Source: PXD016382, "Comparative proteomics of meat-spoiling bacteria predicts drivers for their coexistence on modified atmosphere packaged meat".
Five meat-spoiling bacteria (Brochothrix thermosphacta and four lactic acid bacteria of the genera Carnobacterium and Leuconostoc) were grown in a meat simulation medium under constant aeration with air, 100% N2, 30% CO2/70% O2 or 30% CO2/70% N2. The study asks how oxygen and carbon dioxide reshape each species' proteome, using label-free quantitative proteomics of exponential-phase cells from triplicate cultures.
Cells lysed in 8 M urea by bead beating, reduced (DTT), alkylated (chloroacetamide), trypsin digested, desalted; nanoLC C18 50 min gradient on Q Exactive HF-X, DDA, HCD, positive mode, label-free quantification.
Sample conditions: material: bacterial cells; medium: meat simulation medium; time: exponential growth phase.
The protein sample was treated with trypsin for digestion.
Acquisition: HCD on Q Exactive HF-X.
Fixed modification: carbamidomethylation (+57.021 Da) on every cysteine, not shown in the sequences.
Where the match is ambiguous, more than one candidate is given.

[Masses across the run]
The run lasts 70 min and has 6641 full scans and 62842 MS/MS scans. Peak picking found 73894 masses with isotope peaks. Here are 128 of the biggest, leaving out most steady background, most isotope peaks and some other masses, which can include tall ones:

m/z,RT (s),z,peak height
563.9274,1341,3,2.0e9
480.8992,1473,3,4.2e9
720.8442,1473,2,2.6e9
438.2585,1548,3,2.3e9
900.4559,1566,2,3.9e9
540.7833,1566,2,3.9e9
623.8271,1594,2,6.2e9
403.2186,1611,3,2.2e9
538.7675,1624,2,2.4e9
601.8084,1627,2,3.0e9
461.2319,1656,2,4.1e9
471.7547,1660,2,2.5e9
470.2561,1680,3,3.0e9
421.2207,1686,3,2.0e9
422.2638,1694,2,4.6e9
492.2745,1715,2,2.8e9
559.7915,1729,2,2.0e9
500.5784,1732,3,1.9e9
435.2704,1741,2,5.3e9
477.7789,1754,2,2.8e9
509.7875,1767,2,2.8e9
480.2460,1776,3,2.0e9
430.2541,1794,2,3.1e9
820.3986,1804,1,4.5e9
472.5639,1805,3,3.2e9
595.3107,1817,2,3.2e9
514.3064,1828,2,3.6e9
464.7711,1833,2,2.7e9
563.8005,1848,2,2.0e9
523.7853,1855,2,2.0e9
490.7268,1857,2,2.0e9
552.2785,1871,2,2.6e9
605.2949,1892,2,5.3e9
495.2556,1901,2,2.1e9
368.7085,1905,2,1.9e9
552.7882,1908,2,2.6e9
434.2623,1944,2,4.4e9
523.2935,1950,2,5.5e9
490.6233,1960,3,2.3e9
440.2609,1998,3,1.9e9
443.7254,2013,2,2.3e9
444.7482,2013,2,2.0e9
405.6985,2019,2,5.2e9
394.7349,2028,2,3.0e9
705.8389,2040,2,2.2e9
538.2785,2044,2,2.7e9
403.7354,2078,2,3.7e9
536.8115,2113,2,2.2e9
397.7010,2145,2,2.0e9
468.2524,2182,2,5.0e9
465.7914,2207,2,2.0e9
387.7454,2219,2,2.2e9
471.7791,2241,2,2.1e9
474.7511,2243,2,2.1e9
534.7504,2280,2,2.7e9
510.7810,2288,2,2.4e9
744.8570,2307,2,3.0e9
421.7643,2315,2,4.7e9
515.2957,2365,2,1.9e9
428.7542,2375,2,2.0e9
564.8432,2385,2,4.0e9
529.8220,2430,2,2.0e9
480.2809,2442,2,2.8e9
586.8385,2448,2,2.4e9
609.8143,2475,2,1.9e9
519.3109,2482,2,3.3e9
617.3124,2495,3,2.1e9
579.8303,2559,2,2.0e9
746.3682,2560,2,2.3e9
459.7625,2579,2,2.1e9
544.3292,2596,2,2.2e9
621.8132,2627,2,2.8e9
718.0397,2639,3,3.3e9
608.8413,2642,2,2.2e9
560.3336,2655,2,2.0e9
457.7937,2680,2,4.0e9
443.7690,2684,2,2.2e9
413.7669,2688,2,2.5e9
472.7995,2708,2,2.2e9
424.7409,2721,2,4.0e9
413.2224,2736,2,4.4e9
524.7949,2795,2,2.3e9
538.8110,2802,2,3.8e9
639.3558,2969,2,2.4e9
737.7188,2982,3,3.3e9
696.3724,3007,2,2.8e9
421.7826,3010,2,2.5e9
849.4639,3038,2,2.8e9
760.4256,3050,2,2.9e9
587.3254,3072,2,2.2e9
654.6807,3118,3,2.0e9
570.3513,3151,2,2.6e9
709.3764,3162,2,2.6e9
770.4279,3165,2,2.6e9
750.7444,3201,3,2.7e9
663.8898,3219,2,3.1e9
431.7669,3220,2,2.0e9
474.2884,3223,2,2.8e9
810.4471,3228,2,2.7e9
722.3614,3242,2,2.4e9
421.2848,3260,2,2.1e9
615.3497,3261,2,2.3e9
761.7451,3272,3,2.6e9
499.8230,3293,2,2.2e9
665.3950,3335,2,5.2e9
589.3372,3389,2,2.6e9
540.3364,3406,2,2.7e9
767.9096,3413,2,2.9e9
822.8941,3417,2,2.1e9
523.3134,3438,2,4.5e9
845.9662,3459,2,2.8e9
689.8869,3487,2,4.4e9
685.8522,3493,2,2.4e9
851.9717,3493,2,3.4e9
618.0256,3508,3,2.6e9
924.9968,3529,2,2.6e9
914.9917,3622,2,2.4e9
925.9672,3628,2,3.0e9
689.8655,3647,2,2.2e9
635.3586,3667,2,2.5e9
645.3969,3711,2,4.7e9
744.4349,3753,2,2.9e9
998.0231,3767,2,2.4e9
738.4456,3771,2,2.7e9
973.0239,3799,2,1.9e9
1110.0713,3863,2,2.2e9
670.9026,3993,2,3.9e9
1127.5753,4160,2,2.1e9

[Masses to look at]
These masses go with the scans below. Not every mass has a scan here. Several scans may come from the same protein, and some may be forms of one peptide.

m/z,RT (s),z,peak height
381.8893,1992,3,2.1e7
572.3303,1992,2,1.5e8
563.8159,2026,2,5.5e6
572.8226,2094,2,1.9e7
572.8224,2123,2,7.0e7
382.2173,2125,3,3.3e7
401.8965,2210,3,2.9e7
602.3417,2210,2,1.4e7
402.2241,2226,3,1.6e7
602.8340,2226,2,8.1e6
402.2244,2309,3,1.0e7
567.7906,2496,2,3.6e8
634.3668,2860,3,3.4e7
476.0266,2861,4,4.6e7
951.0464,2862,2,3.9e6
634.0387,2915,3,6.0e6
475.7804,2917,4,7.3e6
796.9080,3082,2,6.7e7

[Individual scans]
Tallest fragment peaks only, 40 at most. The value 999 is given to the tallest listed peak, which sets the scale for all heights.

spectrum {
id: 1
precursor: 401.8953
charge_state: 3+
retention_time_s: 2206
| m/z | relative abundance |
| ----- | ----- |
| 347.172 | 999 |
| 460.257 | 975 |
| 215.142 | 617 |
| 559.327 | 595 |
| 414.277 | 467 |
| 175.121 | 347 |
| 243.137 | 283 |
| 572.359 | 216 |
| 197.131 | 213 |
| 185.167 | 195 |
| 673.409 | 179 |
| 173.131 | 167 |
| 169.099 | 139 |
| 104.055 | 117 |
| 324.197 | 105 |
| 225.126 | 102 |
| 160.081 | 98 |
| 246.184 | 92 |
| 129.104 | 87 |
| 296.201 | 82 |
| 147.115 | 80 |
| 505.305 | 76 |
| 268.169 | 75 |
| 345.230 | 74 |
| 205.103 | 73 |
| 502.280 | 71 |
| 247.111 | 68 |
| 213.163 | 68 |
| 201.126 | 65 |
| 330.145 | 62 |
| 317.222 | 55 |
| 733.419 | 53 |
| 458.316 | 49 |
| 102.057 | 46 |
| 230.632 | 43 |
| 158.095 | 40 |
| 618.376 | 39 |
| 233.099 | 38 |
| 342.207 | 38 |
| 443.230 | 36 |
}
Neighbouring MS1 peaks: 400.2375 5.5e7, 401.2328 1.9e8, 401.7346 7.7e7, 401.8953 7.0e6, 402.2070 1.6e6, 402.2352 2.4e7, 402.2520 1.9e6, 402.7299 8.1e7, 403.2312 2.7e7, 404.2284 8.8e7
Peak identities:
147.115 → y_1 +K
502.280 → y_9^2
201.126 → b_2 +TV
296.201 → b_3-H2O
173.131 → a_2
Match: TVLDSLKENGK
Certainty: about even
From: Phosphopentomutase (deoB, A0AAW9JTJ2), if the peptide is right

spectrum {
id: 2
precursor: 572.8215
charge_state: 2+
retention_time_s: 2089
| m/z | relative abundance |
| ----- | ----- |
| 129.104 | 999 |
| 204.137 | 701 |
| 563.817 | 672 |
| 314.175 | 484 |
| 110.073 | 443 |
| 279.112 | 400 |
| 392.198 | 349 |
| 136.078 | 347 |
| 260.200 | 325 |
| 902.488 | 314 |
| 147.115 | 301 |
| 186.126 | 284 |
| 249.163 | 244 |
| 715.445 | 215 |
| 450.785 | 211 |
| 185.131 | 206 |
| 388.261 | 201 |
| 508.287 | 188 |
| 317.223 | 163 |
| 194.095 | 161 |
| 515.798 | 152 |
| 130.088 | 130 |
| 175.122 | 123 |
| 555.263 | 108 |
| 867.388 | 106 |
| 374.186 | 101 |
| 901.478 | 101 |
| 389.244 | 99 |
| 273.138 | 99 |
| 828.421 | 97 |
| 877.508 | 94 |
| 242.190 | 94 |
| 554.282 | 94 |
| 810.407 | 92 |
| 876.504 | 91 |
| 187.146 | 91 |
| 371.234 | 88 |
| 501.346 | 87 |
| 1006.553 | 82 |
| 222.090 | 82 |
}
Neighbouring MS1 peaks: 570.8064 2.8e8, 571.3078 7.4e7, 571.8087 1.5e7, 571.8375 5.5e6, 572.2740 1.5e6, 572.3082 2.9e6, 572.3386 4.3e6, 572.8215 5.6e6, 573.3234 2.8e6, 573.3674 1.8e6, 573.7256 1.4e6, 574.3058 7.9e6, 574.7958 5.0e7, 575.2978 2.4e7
Peak identities:
147.115 → y_1 +K
204.137 → y_2 +G
317.223 → y_3 +I
388.261 → y_4 +A
501.346 → y_5 +I
715.445 → y_7 +DV
450.785 → y_9^2 +GK
828.421 → b_8
129.104 → y_1-H2O
130.088 → y_1-NH3
186.126 → y_2-H2O
371.234 → y_4-NH3
810.407 → b_8-H2O
563.817 → p-H2O^2
Match: EN(deam)GKDVIAIGK
Certainty: almost certain
From: Phosphopentomutase (deoB, A0AAW9JTJ2)

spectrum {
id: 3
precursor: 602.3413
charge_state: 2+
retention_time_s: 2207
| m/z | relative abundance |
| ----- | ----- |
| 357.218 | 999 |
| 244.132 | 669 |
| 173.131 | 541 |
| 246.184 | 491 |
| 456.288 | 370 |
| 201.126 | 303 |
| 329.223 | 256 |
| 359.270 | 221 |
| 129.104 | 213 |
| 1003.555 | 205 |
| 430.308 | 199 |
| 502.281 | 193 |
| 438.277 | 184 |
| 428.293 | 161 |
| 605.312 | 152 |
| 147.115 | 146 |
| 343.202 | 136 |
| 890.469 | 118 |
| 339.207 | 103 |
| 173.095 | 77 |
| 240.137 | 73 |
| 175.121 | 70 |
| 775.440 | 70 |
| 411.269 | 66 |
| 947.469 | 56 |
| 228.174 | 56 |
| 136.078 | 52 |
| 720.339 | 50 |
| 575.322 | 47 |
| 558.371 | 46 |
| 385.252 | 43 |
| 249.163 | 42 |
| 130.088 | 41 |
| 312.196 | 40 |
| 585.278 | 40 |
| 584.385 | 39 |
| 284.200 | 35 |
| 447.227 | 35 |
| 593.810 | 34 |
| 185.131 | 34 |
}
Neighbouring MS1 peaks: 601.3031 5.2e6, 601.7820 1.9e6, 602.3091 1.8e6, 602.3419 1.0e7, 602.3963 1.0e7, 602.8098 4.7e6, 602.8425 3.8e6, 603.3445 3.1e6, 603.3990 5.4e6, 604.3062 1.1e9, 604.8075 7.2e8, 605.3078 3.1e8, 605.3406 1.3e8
Peak identities:
147.115 → y_1 +K
447.227 → y_4 +ENG
575.322 → y_5 +K
775.440 → y_7 +SL
890.469 → y_8 +D
1003.555 → y_9 +L
502.281 → y_9^2
201.126 → b_2 +TV
129.104 → y_1-H2O
130.088 → y_1-NH3
173.131 → a_2
329.223 → internal SLK
Match: TVLDSLKENGK
Certainty: almost certain
From: Phosphopentomutase (deoB, A0AAW9JTJ2)

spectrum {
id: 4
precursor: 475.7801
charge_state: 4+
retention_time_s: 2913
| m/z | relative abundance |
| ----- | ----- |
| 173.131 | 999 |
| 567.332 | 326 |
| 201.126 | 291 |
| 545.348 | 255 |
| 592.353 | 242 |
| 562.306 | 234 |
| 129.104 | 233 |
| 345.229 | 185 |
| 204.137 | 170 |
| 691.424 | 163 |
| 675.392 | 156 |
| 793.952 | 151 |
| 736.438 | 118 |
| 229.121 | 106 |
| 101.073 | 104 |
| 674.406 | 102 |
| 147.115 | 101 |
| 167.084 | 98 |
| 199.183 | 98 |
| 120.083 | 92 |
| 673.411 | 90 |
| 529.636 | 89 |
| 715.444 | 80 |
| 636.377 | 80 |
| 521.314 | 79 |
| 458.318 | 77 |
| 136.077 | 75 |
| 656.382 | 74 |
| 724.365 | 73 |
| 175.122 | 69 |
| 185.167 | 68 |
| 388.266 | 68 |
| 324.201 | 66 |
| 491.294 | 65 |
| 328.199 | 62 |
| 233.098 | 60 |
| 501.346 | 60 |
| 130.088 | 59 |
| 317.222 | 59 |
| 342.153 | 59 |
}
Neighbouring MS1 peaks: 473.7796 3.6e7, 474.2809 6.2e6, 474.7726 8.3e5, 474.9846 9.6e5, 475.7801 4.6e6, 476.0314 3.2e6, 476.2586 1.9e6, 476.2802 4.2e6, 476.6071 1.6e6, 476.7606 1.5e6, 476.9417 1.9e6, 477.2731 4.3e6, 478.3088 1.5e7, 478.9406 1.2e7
Against scan 2, this peptide measures about 755.46 Da heavier. The peaks in common include scan 2's y_1, y_2, y_3, y_5 and y_7.
Peak identities:
147.115 → y_1 +K
204.137 → y_2 +G
317.222 → y_3 +I
501.346 → y_5 +IA
715.444 → y_7 +DV
636.377 → y_12^2
736.438 → y_14^2 +SL
491.294 → y_14^3
793.952 → y_15^2 +D
529.636 → y_15^3
567.332 → y_16^3 +L
201.126 → b_2 +TV
129.104 → y_1-H2O
130.088 → y_1-NH3
173.131 → a_2
229.121 → internal LD
Match: TVLDSLKENGKDVIAIGK
Certainty: almost certain
From: Phosphopentomutase (deoB, A0AAW9JTJ2)

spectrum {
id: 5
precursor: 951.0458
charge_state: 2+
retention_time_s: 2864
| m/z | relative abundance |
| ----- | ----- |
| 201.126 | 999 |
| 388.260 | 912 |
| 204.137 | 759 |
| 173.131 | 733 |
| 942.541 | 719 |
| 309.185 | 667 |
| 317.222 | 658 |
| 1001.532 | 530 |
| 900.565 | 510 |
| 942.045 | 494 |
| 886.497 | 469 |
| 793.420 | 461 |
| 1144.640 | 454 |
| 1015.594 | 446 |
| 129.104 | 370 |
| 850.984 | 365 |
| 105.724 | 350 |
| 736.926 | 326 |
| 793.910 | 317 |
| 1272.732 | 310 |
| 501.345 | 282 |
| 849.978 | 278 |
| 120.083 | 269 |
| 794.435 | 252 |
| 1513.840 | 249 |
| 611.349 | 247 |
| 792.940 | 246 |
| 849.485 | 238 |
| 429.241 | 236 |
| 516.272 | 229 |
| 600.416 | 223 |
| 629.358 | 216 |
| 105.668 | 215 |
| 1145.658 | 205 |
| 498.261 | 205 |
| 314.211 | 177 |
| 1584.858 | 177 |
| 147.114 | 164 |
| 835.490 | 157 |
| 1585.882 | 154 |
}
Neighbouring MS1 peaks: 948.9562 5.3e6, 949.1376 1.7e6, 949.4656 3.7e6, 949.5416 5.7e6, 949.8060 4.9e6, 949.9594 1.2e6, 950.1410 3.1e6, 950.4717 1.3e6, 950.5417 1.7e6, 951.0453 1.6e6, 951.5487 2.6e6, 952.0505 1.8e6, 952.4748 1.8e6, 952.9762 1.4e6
Relative to scan 4, the neutral mass is about 0.99 Da heavier. Recurring here: scan 4's b_2, y_1, y_2, y_3 and y_5. Shifted by that mass, divided by the ion's charge: scan 4's y_14^2 to 736.926, y_15^2 to 794.435.
Peak identities:
147.114 → y_1 +K
204.137 → y_2 +G
317.222 → y_3 +I
388.260 → y_4 +A
501.345 → y_5 +I
600.416 → y_6 +V
900.565 → y_9 +GKD
1015.594 → y_10 +N(deam)
1144.640 → y_11 +E
1272.732 → y_12 +K
736.926 → y_14^2 +SL
794.435 → y_15^2 +D
850.984 → y_16^2 +L
201.126 → b_2 +TV
314.211 → b_3 +L
429.241 → b_4 +D
516.272 → b_5 +S
629.358 → b_6 +L
886.497 → b_8 +KE
1001.532 → b_9 +N(deam)
1513.840 → b_14
1584.858 → b_15 +A
792.940 → b_15^2
849.485 → b_16^2 +I
129.104 → y_1-H2O
498.261 → b_5-H2O
611.349 → b_6-H2O
173.131 → a_2
942.045 → p-H2O^2
942.541 → p-NH3^2
Match: TVLDSLKEN(deam)GKDVIAIGK
Certainty: almost certain
From: Phosphopentomutase (deoB, A0AAW9JTJ2)

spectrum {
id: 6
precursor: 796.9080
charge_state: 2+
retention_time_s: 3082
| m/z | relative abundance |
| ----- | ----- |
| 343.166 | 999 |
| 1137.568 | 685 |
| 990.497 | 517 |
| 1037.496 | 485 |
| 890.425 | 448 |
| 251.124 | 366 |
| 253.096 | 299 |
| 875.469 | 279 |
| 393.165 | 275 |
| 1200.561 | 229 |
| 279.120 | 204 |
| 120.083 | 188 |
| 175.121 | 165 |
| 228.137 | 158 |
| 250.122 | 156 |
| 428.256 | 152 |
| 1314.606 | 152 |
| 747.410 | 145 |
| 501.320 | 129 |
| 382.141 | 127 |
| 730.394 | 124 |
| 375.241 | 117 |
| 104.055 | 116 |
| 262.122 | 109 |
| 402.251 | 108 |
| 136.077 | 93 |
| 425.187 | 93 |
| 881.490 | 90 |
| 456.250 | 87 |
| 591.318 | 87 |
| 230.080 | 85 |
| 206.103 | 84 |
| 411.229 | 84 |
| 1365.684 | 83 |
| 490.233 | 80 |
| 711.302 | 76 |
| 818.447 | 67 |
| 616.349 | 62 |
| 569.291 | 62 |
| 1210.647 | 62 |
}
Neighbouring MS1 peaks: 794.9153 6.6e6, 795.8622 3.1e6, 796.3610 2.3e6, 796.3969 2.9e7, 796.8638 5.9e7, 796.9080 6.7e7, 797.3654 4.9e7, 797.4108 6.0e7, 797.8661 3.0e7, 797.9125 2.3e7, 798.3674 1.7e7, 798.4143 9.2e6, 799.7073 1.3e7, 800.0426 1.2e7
Peak identities:
175.121 → y_1 +R
375.241 → y_3 +SI
591.318 → y_5 +TD
747.410 → y_7 +GV
818.447 → y_8 +A
875.469 → y_9 +G
990.497 → y_10 +N(deam)
1137.568 → y_11 +F
569.291 → y_11^2
1365.684 → y_13 +DI
228.137 → b_2 +IN
343.166 → b_3 +D
456.250 → b_4 +I
1200.561 → b_12-H2O
428.256 → a_4
230.080 → internal ND
490.233 → internal NDIF
120.083 → imm. F
Match: INDIFN(deam)GAGVTDSIR
Certainty: almost certain
From: Phosphopentomutase (deoB, A0AAW9JTJ2)

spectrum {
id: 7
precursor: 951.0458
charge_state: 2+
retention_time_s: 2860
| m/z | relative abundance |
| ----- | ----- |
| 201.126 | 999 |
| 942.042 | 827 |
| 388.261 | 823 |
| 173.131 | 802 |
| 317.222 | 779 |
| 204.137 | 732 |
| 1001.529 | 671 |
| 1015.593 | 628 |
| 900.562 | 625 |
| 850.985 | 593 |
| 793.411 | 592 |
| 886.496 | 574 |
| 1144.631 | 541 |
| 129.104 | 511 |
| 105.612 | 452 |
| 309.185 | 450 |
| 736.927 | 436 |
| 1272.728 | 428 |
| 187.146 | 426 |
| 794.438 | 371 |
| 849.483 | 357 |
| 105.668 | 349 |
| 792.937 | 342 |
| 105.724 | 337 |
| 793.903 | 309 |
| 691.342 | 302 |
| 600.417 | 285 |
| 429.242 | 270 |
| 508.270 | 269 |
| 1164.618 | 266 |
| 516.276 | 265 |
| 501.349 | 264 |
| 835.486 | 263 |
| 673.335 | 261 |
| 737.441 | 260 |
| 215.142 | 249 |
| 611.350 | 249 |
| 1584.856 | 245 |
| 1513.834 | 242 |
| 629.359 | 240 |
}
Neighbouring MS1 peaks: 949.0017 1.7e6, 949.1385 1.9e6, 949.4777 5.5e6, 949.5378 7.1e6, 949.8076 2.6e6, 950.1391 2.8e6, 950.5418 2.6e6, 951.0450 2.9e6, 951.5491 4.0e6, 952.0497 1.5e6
The same precursor as scan 5 and at about the same time. The peaks in common include that scan's y_6, y_9, y_10, y_11, y_12, y_14^2, y_15^2 and y_16^2.
Peak identities:
204.137 → y_2 +GK
317.222 → y_3 +I
388.261 → y_4 +A
501.349 → y_5 +I
600.417 → y_6 +V
900.562 → y_9 +GKD
1015.593 → y_10 +N(deam)
1144.631 → y_11 +E
1272.728 → y_12 +K
736.927 → y_14^2 +SL
794.438 → y_15^2 +D
850.985 → y_16^2 +L
201.126 → b_2 +TV
429.242 → b_4 +LD
516.276 → b_5 +S
629.359 → b_6 +L
886.496 → b_8 +KE
1001.529 → b_9 +N(deam)
1513.834 → b_14
1584.856 → b_15 +A
792.937 → b_15^2
849.483 → b_16^2 +I
129.104 → y_1-H2O
611.350 → b_6-H2O
173.131 → a_2
942.042 → p-H2O^2
Match: TVLDSLKEN(deam)GKDVIAIGK
Certainty: almost certain
From: Phosphopentomutase (deoB, A0AAW9JTJ2)

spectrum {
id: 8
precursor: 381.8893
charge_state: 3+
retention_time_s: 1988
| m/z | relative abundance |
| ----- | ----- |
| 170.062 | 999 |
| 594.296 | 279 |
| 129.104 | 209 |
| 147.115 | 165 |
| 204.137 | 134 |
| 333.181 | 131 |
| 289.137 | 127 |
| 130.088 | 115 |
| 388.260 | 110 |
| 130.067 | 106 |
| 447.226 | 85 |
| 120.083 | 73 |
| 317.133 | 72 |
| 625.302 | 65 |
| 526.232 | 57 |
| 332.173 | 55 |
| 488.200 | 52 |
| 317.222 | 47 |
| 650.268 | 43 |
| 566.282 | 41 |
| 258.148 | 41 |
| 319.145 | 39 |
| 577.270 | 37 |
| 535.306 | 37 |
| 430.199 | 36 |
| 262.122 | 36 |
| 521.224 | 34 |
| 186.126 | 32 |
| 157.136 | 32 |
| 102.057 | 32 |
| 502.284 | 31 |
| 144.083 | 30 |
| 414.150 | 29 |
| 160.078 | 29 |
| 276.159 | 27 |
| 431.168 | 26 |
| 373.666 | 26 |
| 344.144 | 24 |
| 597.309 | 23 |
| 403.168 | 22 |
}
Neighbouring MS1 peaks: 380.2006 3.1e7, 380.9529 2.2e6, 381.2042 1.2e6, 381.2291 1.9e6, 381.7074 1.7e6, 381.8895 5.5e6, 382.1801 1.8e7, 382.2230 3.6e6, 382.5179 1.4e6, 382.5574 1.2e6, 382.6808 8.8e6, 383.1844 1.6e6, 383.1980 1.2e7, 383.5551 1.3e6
Relative to scan 2, the neutral mass is about 0.98 Da lighter. The peaks in common include that scan's y_1, y_2, y_3 and y_4.
Peak identities:
147.115 → y_1 +K
204.137 → y_2 +G
317.222 → y_3 +I
388.260 → y_4 +A
130.088 → y_1-NH3
526.232 → b_5-H2O
625.302 → b_6-H2O
102.057 → a_1
Match: ENGKDVIAIGK
Certainty: highly likely
From: Phosphopentomutase (deoB, A0AAW9JTJ2)

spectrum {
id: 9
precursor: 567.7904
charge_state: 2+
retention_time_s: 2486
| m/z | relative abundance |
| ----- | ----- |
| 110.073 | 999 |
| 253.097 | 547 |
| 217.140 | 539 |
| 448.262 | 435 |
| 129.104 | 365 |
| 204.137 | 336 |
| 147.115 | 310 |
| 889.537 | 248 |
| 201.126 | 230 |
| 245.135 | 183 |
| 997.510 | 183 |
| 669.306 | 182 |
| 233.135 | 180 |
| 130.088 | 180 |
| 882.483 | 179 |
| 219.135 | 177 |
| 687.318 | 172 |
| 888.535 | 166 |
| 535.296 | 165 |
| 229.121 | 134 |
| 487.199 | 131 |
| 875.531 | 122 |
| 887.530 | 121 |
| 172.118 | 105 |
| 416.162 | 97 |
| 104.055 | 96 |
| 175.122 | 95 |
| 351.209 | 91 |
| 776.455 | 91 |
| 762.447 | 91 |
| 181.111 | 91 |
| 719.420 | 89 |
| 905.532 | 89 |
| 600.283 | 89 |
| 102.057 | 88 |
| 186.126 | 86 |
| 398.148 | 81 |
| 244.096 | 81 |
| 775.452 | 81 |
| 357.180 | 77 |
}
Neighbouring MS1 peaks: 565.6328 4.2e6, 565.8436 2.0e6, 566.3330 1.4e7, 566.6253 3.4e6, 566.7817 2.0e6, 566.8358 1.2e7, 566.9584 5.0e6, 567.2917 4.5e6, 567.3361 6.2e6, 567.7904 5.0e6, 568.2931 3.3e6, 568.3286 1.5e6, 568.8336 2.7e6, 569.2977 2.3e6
Peak identities:
147.115 → y_1 +K
204.137 → y_2 +G
351.209 → y_3 +F
448.262 → y_4 +P
535.296 → y_5 +S
719.420 → y_7 +AL
882.483 → y_8 +Y
997.510 → y_9 +D
253.097 → b_2 +HD
416.162 → b_3 +Y
487.199 → b_4 +A
600.283 → b_5 +L
687.318 → b_6 +S
129.104 → y_1-H2O
130.088 → y_1-NH3
186.126 → y_2-H2O
398.148 → b_3-H2O
669.306 → b_6-H2O
201.126 → internal LS
110.073 → imm. H
Match: HDYALSPFGK
Certainty: almost certain
From: Phosphopentomutase (deoB, A0AAW9JTJ2)

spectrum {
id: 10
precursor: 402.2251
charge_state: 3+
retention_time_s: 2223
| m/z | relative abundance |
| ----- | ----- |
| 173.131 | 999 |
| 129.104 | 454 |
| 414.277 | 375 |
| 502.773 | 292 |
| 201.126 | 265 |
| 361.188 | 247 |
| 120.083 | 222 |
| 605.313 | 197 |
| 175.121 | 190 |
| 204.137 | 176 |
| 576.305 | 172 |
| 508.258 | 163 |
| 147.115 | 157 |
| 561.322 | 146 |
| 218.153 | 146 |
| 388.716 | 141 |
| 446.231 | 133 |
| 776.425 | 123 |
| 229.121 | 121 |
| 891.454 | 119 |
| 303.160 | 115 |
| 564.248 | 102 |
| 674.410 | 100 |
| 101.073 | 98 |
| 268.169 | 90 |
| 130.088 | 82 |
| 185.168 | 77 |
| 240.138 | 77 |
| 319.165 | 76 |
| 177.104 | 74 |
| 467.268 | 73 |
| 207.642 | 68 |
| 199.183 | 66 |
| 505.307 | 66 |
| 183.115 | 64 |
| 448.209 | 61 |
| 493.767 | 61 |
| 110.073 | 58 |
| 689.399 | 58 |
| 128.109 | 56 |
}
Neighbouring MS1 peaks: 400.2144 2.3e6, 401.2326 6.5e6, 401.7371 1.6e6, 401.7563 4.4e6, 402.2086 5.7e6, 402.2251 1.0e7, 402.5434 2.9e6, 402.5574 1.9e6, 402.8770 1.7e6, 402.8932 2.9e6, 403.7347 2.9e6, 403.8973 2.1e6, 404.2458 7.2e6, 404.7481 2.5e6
Relative to scan 3, the neutral mass is about 0.99 Da heavier. The peaks in common include scan 3's b_2 and y_1. Shifted by that mass, divided by the ion's charge: that scan's y_4 to 448.209, y_5 to 576.305, y_7 to 776.425, y_8 to 891.454, y_9^2 to 502.773.
Peak identities:
147.115 → y_1 +K
204.137 → y_2 +G
319.165 → y_3 +N(deam)
448.209 → y_4 +E
576.305 → y_5 +K
689.399 → y_6 +L
776.425 → y_7 +S
388.716 → y_7^2
891.454 → y_8 +D
446.231 → y_8^2
502.773 → y_9^2 +L
201.126 → b_2 +TV
129.104 → y_1-H2O
130.088 → y_1-NH3
493.767 → y_9-H2O^2
183.115 → b_2-H2O
173.131 → a_2
229.121 → internal LD
Match: TVLDSLKEN(deam)GK
Certainty: almost certain
From: Phosphopentomutase (deoB, A0AAW9JTJ2)

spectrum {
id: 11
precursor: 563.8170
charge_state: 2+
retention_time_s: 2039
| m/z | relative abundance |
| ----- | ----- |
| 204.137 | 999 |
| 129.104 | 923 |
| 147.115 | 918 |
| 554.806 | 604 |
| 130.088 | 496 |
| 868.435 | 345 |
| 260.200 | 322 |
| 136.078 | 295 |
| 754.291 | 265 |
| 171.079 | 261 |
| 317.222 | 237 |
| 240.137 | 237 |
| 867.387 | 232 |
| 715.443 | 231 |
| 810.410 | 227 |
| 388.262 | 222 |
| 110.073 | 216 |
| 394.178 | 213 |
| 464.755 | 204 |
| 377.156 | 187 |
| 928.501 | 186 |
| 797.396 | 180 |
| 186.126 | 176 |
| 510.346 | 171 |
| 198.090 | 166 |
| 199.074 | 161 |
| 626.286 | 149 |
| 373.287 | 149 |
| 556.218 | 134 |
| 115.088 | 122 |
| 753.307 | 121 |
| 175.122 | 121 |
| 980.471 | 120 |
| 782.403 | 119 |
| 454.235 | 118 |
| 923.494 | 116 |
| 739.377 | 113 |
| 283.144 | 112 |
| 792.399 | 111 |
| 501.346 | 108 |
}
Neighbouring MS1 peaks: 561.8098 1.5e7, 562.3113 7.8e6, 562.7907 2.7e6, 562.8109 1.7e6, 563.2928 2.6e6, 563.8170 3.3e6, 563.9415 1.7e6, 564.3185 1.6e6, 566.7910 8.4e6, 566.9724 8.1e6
Relative to scan 8, the neutral mass is about 17.03 Da lighter. Recurring here: scan 8's y_1, y_2, y_3 and y_4.
Peak identities:
147.115 → y_1 +K
204.137 → y_2 +G
317.222 → y_3 +I
388.262 → y_4 +A
501.346 → y_5 +I
715.443 → y_7 +DV
626.286 → b_6
739.377 → b_7 +I
810.410 → b_8 +A
923.494 → b_9 +I
129.104 → y_1-H2O
130.088 → y_1-NH3
186.126 → y_2-H2O
394.178 → b_4-H2O
792.399 → b_8-H2O
199.074 → a_2
554.806 → p-H2O^2
283.144 → internal N(-nh3)GK
Match: EN(-nh3)GKDVIAIGK
Certainty: more likely than not
From: Phosphopentomutase (deoB, A0AAW9JTJ2), if the peptide is right

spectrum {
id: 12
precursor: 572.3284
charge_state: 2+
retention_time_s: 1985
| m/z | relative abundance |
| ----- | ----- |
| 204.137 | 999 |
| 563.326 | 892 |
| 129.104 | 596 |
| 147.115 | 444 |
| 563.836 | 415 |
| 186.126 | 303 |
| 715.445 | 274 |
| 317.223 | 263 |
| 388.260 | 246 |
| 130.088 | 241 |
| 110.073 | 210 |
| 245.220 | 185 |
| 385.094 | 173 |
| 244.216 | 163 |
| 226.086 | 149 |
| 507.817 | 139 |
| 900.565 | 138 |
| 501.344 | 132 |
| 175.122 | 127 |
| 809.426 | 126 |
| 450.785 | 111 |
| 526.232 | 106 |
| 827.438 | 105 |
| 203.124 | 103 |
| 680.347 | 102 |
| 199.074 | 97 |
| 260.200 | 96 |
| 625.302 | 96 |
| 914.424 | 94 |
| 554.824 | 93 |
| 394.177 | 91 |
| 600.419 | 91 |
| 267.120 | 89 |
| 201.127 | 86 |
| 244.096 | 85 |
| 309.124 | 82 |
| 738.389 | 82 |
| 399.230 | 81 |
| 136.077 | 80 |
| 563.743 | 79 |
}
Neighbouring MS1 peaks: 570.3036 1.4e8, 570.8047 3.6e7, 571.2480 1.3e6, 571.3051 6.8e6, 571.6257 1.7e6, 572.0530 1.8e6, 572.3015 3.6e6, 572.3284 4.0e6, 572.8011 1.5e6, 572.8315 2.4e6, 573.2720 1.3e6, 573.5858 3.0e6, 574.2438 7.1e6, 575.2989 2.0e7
The same neutral mass as scan 8, at another charge and at about the same time. Shared peaks include scan 8's y_1, y_2, y_3 and y_4.
Peak identities:
147.115 → y_1 +K
204.137 → y_2 +G
317.223 → y_3 +I
388.260 → y_4 +A
501.344 → y_5 +I
600.419 → y_6 +V
715.445 → y_7 +D
900.565 → y_9 +GK
450.785 → y_9^2
244.096 → b_2 +EN
827.438 → b_8
129.104 → y_1-H2O
130.088 → y_1-NH3
186.126 → y_2-H2O
226.086 → b_2-H2O
526.232 → b_5-H2O
625.302 → b_6-H2O
738.389 → b_7-H2O
809.426 → b_8-H2O
563.326 → p-H2O^2
399.230 → internal DVIA
Match: ENGKDVIAIGK
Certainty: almost certain
From: Phosphopentomutase (deoB, A0AAW9JTJ2)

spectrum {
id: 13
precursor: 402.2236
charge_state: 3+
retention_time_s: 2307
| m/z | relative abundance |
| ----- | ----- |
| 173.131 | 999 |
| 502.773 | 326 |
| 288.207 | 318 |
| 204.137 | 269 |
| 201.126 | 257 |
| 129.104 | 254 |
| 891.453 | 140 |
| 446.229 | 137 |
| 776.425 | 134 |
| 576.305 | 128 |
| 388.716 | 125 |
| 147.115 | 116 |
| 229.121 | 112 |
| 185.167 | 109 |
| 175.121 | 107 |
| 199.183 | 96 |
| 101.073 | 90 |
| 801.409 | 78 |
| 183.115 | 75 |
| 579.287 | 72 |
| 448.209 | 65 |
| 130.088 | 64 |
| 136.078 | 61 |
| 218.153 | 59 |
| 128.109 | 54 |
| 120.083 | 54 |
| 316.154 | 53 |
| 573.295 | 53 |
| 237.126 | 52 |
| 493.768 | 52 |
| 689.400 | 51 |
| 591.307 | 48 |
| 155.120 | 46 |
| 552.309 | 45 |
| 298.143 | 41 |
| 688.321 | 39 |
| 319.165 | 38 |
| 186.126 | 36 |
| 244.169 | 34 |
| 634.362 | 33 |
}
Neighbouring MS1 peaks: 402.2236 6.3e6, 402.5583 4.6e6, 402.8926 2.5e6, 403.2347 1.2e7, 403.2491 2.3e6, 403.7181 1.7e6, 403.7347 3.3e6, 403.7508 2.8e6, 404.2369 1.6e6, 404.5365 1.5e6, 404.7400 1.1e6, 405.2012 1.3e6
Same precursor as scan 10. The peaks in common include that scan's y_3, y_4, y_5, y_7, y_7^2, y_8, y_8^2 and y_9^2.
Peak identities:
147.115 → y_1 +K
204.137 → y_2 +G
319.165 → y_3 +N(deam)
448.209 → y_4 +E
576.305 → y_5 +K
776.425 → y_7 +SL
388.716 → y_7^2
891.453 → y_8 +D
446.229 → y_8^2
502.773 → y_9^2 +L
552.309 → y_10^2 +V
201.126 → b_2 +TV
129.104 → y_1-H2O
130.088 → y_1-NH3
186.126 → y_2-H2O
493.768 → y_9-H2O^2
183.115 → b_2-H2O
173.131 → a_2
229.121 → internal LD
298.143 → internal LDS-H2O
316.154 → internal LDS
Match: TVLDSLKEN(deam)GK
Certainty: almost certain
From: Phosphopentomutase (deoB, A0AAW9JTJ2)

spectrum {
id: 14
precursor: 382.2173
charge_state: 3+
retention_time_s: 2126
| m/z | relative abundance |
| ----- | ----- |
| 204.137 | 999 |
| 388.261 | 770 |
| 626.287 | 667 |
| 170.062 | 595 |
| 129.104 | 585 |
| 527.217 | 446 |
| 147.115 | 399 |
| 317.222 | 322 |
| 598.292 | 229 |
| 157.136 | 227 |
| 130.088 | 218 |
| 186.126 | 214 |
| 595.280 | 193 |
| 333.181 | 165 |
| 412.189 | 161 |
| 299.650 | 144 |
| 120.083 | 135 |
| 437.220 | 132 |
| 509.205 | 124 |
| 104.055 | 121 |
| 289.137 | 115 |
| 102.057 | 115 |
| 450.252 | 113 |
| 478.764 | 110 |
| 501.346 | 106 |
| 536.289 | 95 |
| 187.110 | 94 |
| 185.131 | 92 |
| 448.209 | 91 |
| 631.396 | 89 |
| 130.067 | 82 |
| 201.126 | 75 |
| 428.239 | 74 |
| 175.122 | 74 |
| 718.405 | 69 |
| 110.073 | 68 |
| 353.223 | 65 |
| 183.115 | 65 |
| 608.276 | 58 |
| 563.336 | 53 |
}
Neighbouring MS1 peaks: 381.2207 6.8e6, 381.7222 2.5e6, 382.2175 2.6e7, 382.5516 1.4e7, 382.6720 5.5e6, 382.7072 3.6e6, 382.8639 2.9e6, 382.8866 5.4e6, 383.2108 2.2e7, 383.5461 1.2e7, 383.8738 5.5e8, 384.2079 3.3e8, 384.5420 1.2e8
The same neutral mass as scan 2, at another charge. The peaks in common include that scan's y_1, y_2, y_3, y_4 and y_5.
Peak identities:
147.115 → y_1 +K
204.137 → y_2 +G
317.222 → y_3 +I
388.261 → y_4 +A
501.346 → y_5 +I
129.104 → y_1-H2O
130.088 → y_1-NH3
186.126 → y_2-H2O
187.110 → y_2-NH3
412.189 → b_4-H2O
527.217 → b_5-H2O
626.287 → b_6-H2O
102.057 → a_1
157.136 → internal IA-CO
185.131 → internal IA
Match: EN(deam)GKDVIAIGK
Certainty: highly likely
From: Phosphopentomutase (deoB, A0AAW9JTJ2)

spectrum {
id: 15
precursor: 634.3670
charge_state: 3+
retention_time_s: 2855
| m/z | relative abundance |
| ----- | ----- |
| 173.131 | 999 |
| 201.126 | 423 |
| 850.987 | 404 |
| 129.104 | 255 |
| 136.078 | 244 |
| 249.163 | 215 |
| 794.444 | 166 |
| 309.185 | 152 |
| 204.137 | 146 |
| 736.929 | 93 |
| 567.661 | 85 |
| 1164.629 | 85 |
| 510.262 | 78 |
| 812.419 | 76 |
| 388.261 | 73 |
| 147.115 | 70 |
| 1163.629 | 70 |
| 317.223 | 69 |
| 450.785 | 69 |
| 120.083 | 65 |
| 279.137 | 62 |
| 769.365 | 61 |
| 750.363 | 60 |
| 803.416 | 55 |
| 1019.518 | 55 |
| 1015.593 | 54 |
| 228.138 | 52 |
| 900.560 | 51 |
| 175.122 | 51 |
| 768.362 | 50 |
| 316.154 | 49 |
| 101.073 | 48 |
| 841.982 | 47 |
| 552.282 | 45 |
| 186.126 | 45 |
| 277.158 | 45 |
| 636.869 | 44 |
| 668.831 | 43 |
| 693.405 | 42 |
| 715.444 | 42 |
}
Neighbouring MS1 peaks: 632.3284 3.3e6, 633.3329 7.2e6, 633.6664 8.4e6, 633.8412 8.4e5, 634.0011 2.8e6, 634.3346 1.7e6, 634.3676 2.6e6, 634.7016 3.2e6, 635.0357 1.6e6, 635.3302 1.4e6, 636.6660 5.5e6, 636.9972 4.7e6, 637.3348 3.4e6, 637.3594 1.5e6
The same neutral mass as scan 5, in a different charge state and at about the same time. Shared peaks include scan 5's y_2, y_3, y_4, y_9, y_10, y_14^2, y_15^2 and y_16^2.
Peak identities:
147.115 → y_1 +K
204.137 → y_2 +G
317.223 → y_3 +I
388.261 → y_4 +A
715.444 → y_7 +DVI
900.560 → y_9 +GK
450.785 → y_9^2
1015.593 → y_10 +N(deam)
636.869 → y_12^2 +KE
736.929 → y_14^2 +SL
794.444 → y_15^2 +D
850.987 → y_16^2 +L
567.661 → y_16^3
201.126 → b_2 +TV
129.104 → y_1-H2O
186.126 → y_2-H2O
841.982 → y_16-H2O^2
173.131 → a_2
316.154 → internal LDS
Match: TVLDSLKEN(deam)GKDVIAIGK
Certainty: almost certain
From: Phosphopentomutase (deoB, A0AAW9JTJ2)

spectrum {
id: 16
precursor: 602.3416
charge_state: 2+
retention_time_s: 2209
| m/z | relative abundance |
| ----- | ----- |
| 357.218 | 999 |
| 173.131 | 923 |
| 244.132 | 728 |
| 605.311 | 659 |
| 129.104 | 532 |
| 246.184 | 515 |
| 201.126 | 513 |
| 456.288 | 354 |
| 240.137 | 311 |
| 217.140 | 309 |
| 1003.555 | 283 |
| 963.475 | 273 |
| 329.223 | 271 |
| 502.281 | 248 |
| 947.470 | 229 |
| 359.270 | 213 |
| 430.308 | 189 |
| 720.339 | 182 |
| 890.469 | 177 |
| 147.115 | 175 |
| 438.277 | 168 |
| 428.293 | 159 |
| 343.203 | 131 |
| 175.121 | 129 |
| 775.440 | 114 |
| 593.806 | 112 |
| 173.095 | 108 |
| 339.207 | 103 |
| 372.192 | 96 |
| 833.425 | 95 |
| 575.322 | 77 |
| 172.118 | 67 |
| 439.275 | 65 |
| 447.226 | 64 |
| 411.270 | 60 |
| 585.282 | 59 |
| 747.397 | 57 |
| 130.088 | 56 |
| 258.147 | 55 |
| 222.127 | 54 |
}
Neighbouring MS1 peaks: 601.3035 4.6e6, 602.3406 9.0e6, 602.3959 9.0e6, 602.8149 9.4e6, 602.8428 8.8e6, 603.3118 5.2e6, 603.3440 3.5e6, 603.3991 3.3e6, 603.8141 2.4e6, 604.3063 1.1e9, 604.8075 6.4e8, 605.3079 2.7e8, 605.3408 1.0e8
The same precursor as scan 3 and at about the same time. The peaks in common include scan 3's b_2, y_1, y_4, y_5, y_7, y_8, y_9 and y_9^2.
Peak identities:
147.115 → y_1 +K
447.226 → y_4 +ENG
575.322 → y_5 +K
775.440 → y_7 +SL
890.469 → y_8 +D
1003.555 → y_9 +L
502.281 → y_9^2
201.126 → b_2 +TV
129.104 → y_1-H2O
130.088 → y_1-NH3
173.131 → a_2
329.223 → internal SLK
Match: TVLDSLKENGK
Certainty: almost certain
From: Phosphopentomutase (deoB, A0AAW9JTJ2)
Further peaks fit a co-eluting peptide: EKNIDPFGER (2+), giving y_1 175.121, b_2 258.147, b_3 372.192, y_5 605.311, y_6 720.339, y_7 833.425, y_8 947.470

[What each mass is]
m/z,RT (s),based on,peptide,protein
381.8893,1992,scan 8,ENGKDVIAIGK,deoB
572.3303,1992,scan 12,ENGKDVIAIGK,deoB
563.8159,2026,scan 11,EN(-nh3)GKDVIAIGK (uncertain),"deoB, if the peptide is right"
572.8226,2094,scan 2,EN(deam)GKDVIAIGK,deoB
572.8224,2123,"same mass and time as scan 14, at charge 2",EN(deam)GKDVIAIGK,deoB
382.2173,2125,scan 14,EN(deam)GKDVIAIGK,deoB
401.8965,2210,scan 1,TVLDSLKENGK (only a guess),"deoB, if the peptide is right"
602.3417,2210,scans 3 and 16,TVLDSLKENGK,deoB
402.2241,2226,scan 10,TVLDSLKEN(deam)GK,deoB
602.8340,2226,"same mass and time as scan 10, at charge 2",TVLDSLKEN(deam)GK,deoB
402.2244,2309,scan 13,TVLDSLKEN(deam)GK,deoB
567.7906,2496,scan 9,HDYALSPFGK,deoB
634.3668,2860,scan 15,TVLDSLKEN(deam)GKDVIAIGK,deoB
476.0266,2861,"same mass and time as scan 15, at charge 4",TVLDSLKEN(deam)GKDVIAIGK,deoB
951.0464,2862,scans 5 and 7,TVLDSLKEN(deam)GKDVIAIGK,deoB
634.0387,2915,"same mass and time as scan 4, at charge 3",TVLDSLKENGKDVIAIGK,deoB
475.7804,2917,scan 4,TVLDSLKENGKDVIAIGK,deoB
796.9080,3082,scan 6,INDIFN(deam)GAGVTDSIR,deoB

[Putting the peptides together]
- Scans 2, 3, 4, 5, 6, 7, 8, 9, 10, 12, 13, 14, 15 and 16: 5 peptides of Phosphopentomutase (deoB, A0AAW9JTJ2). These scans cover residues 209-251 of its 387 residues. Scans 1 and 11 may belong here too.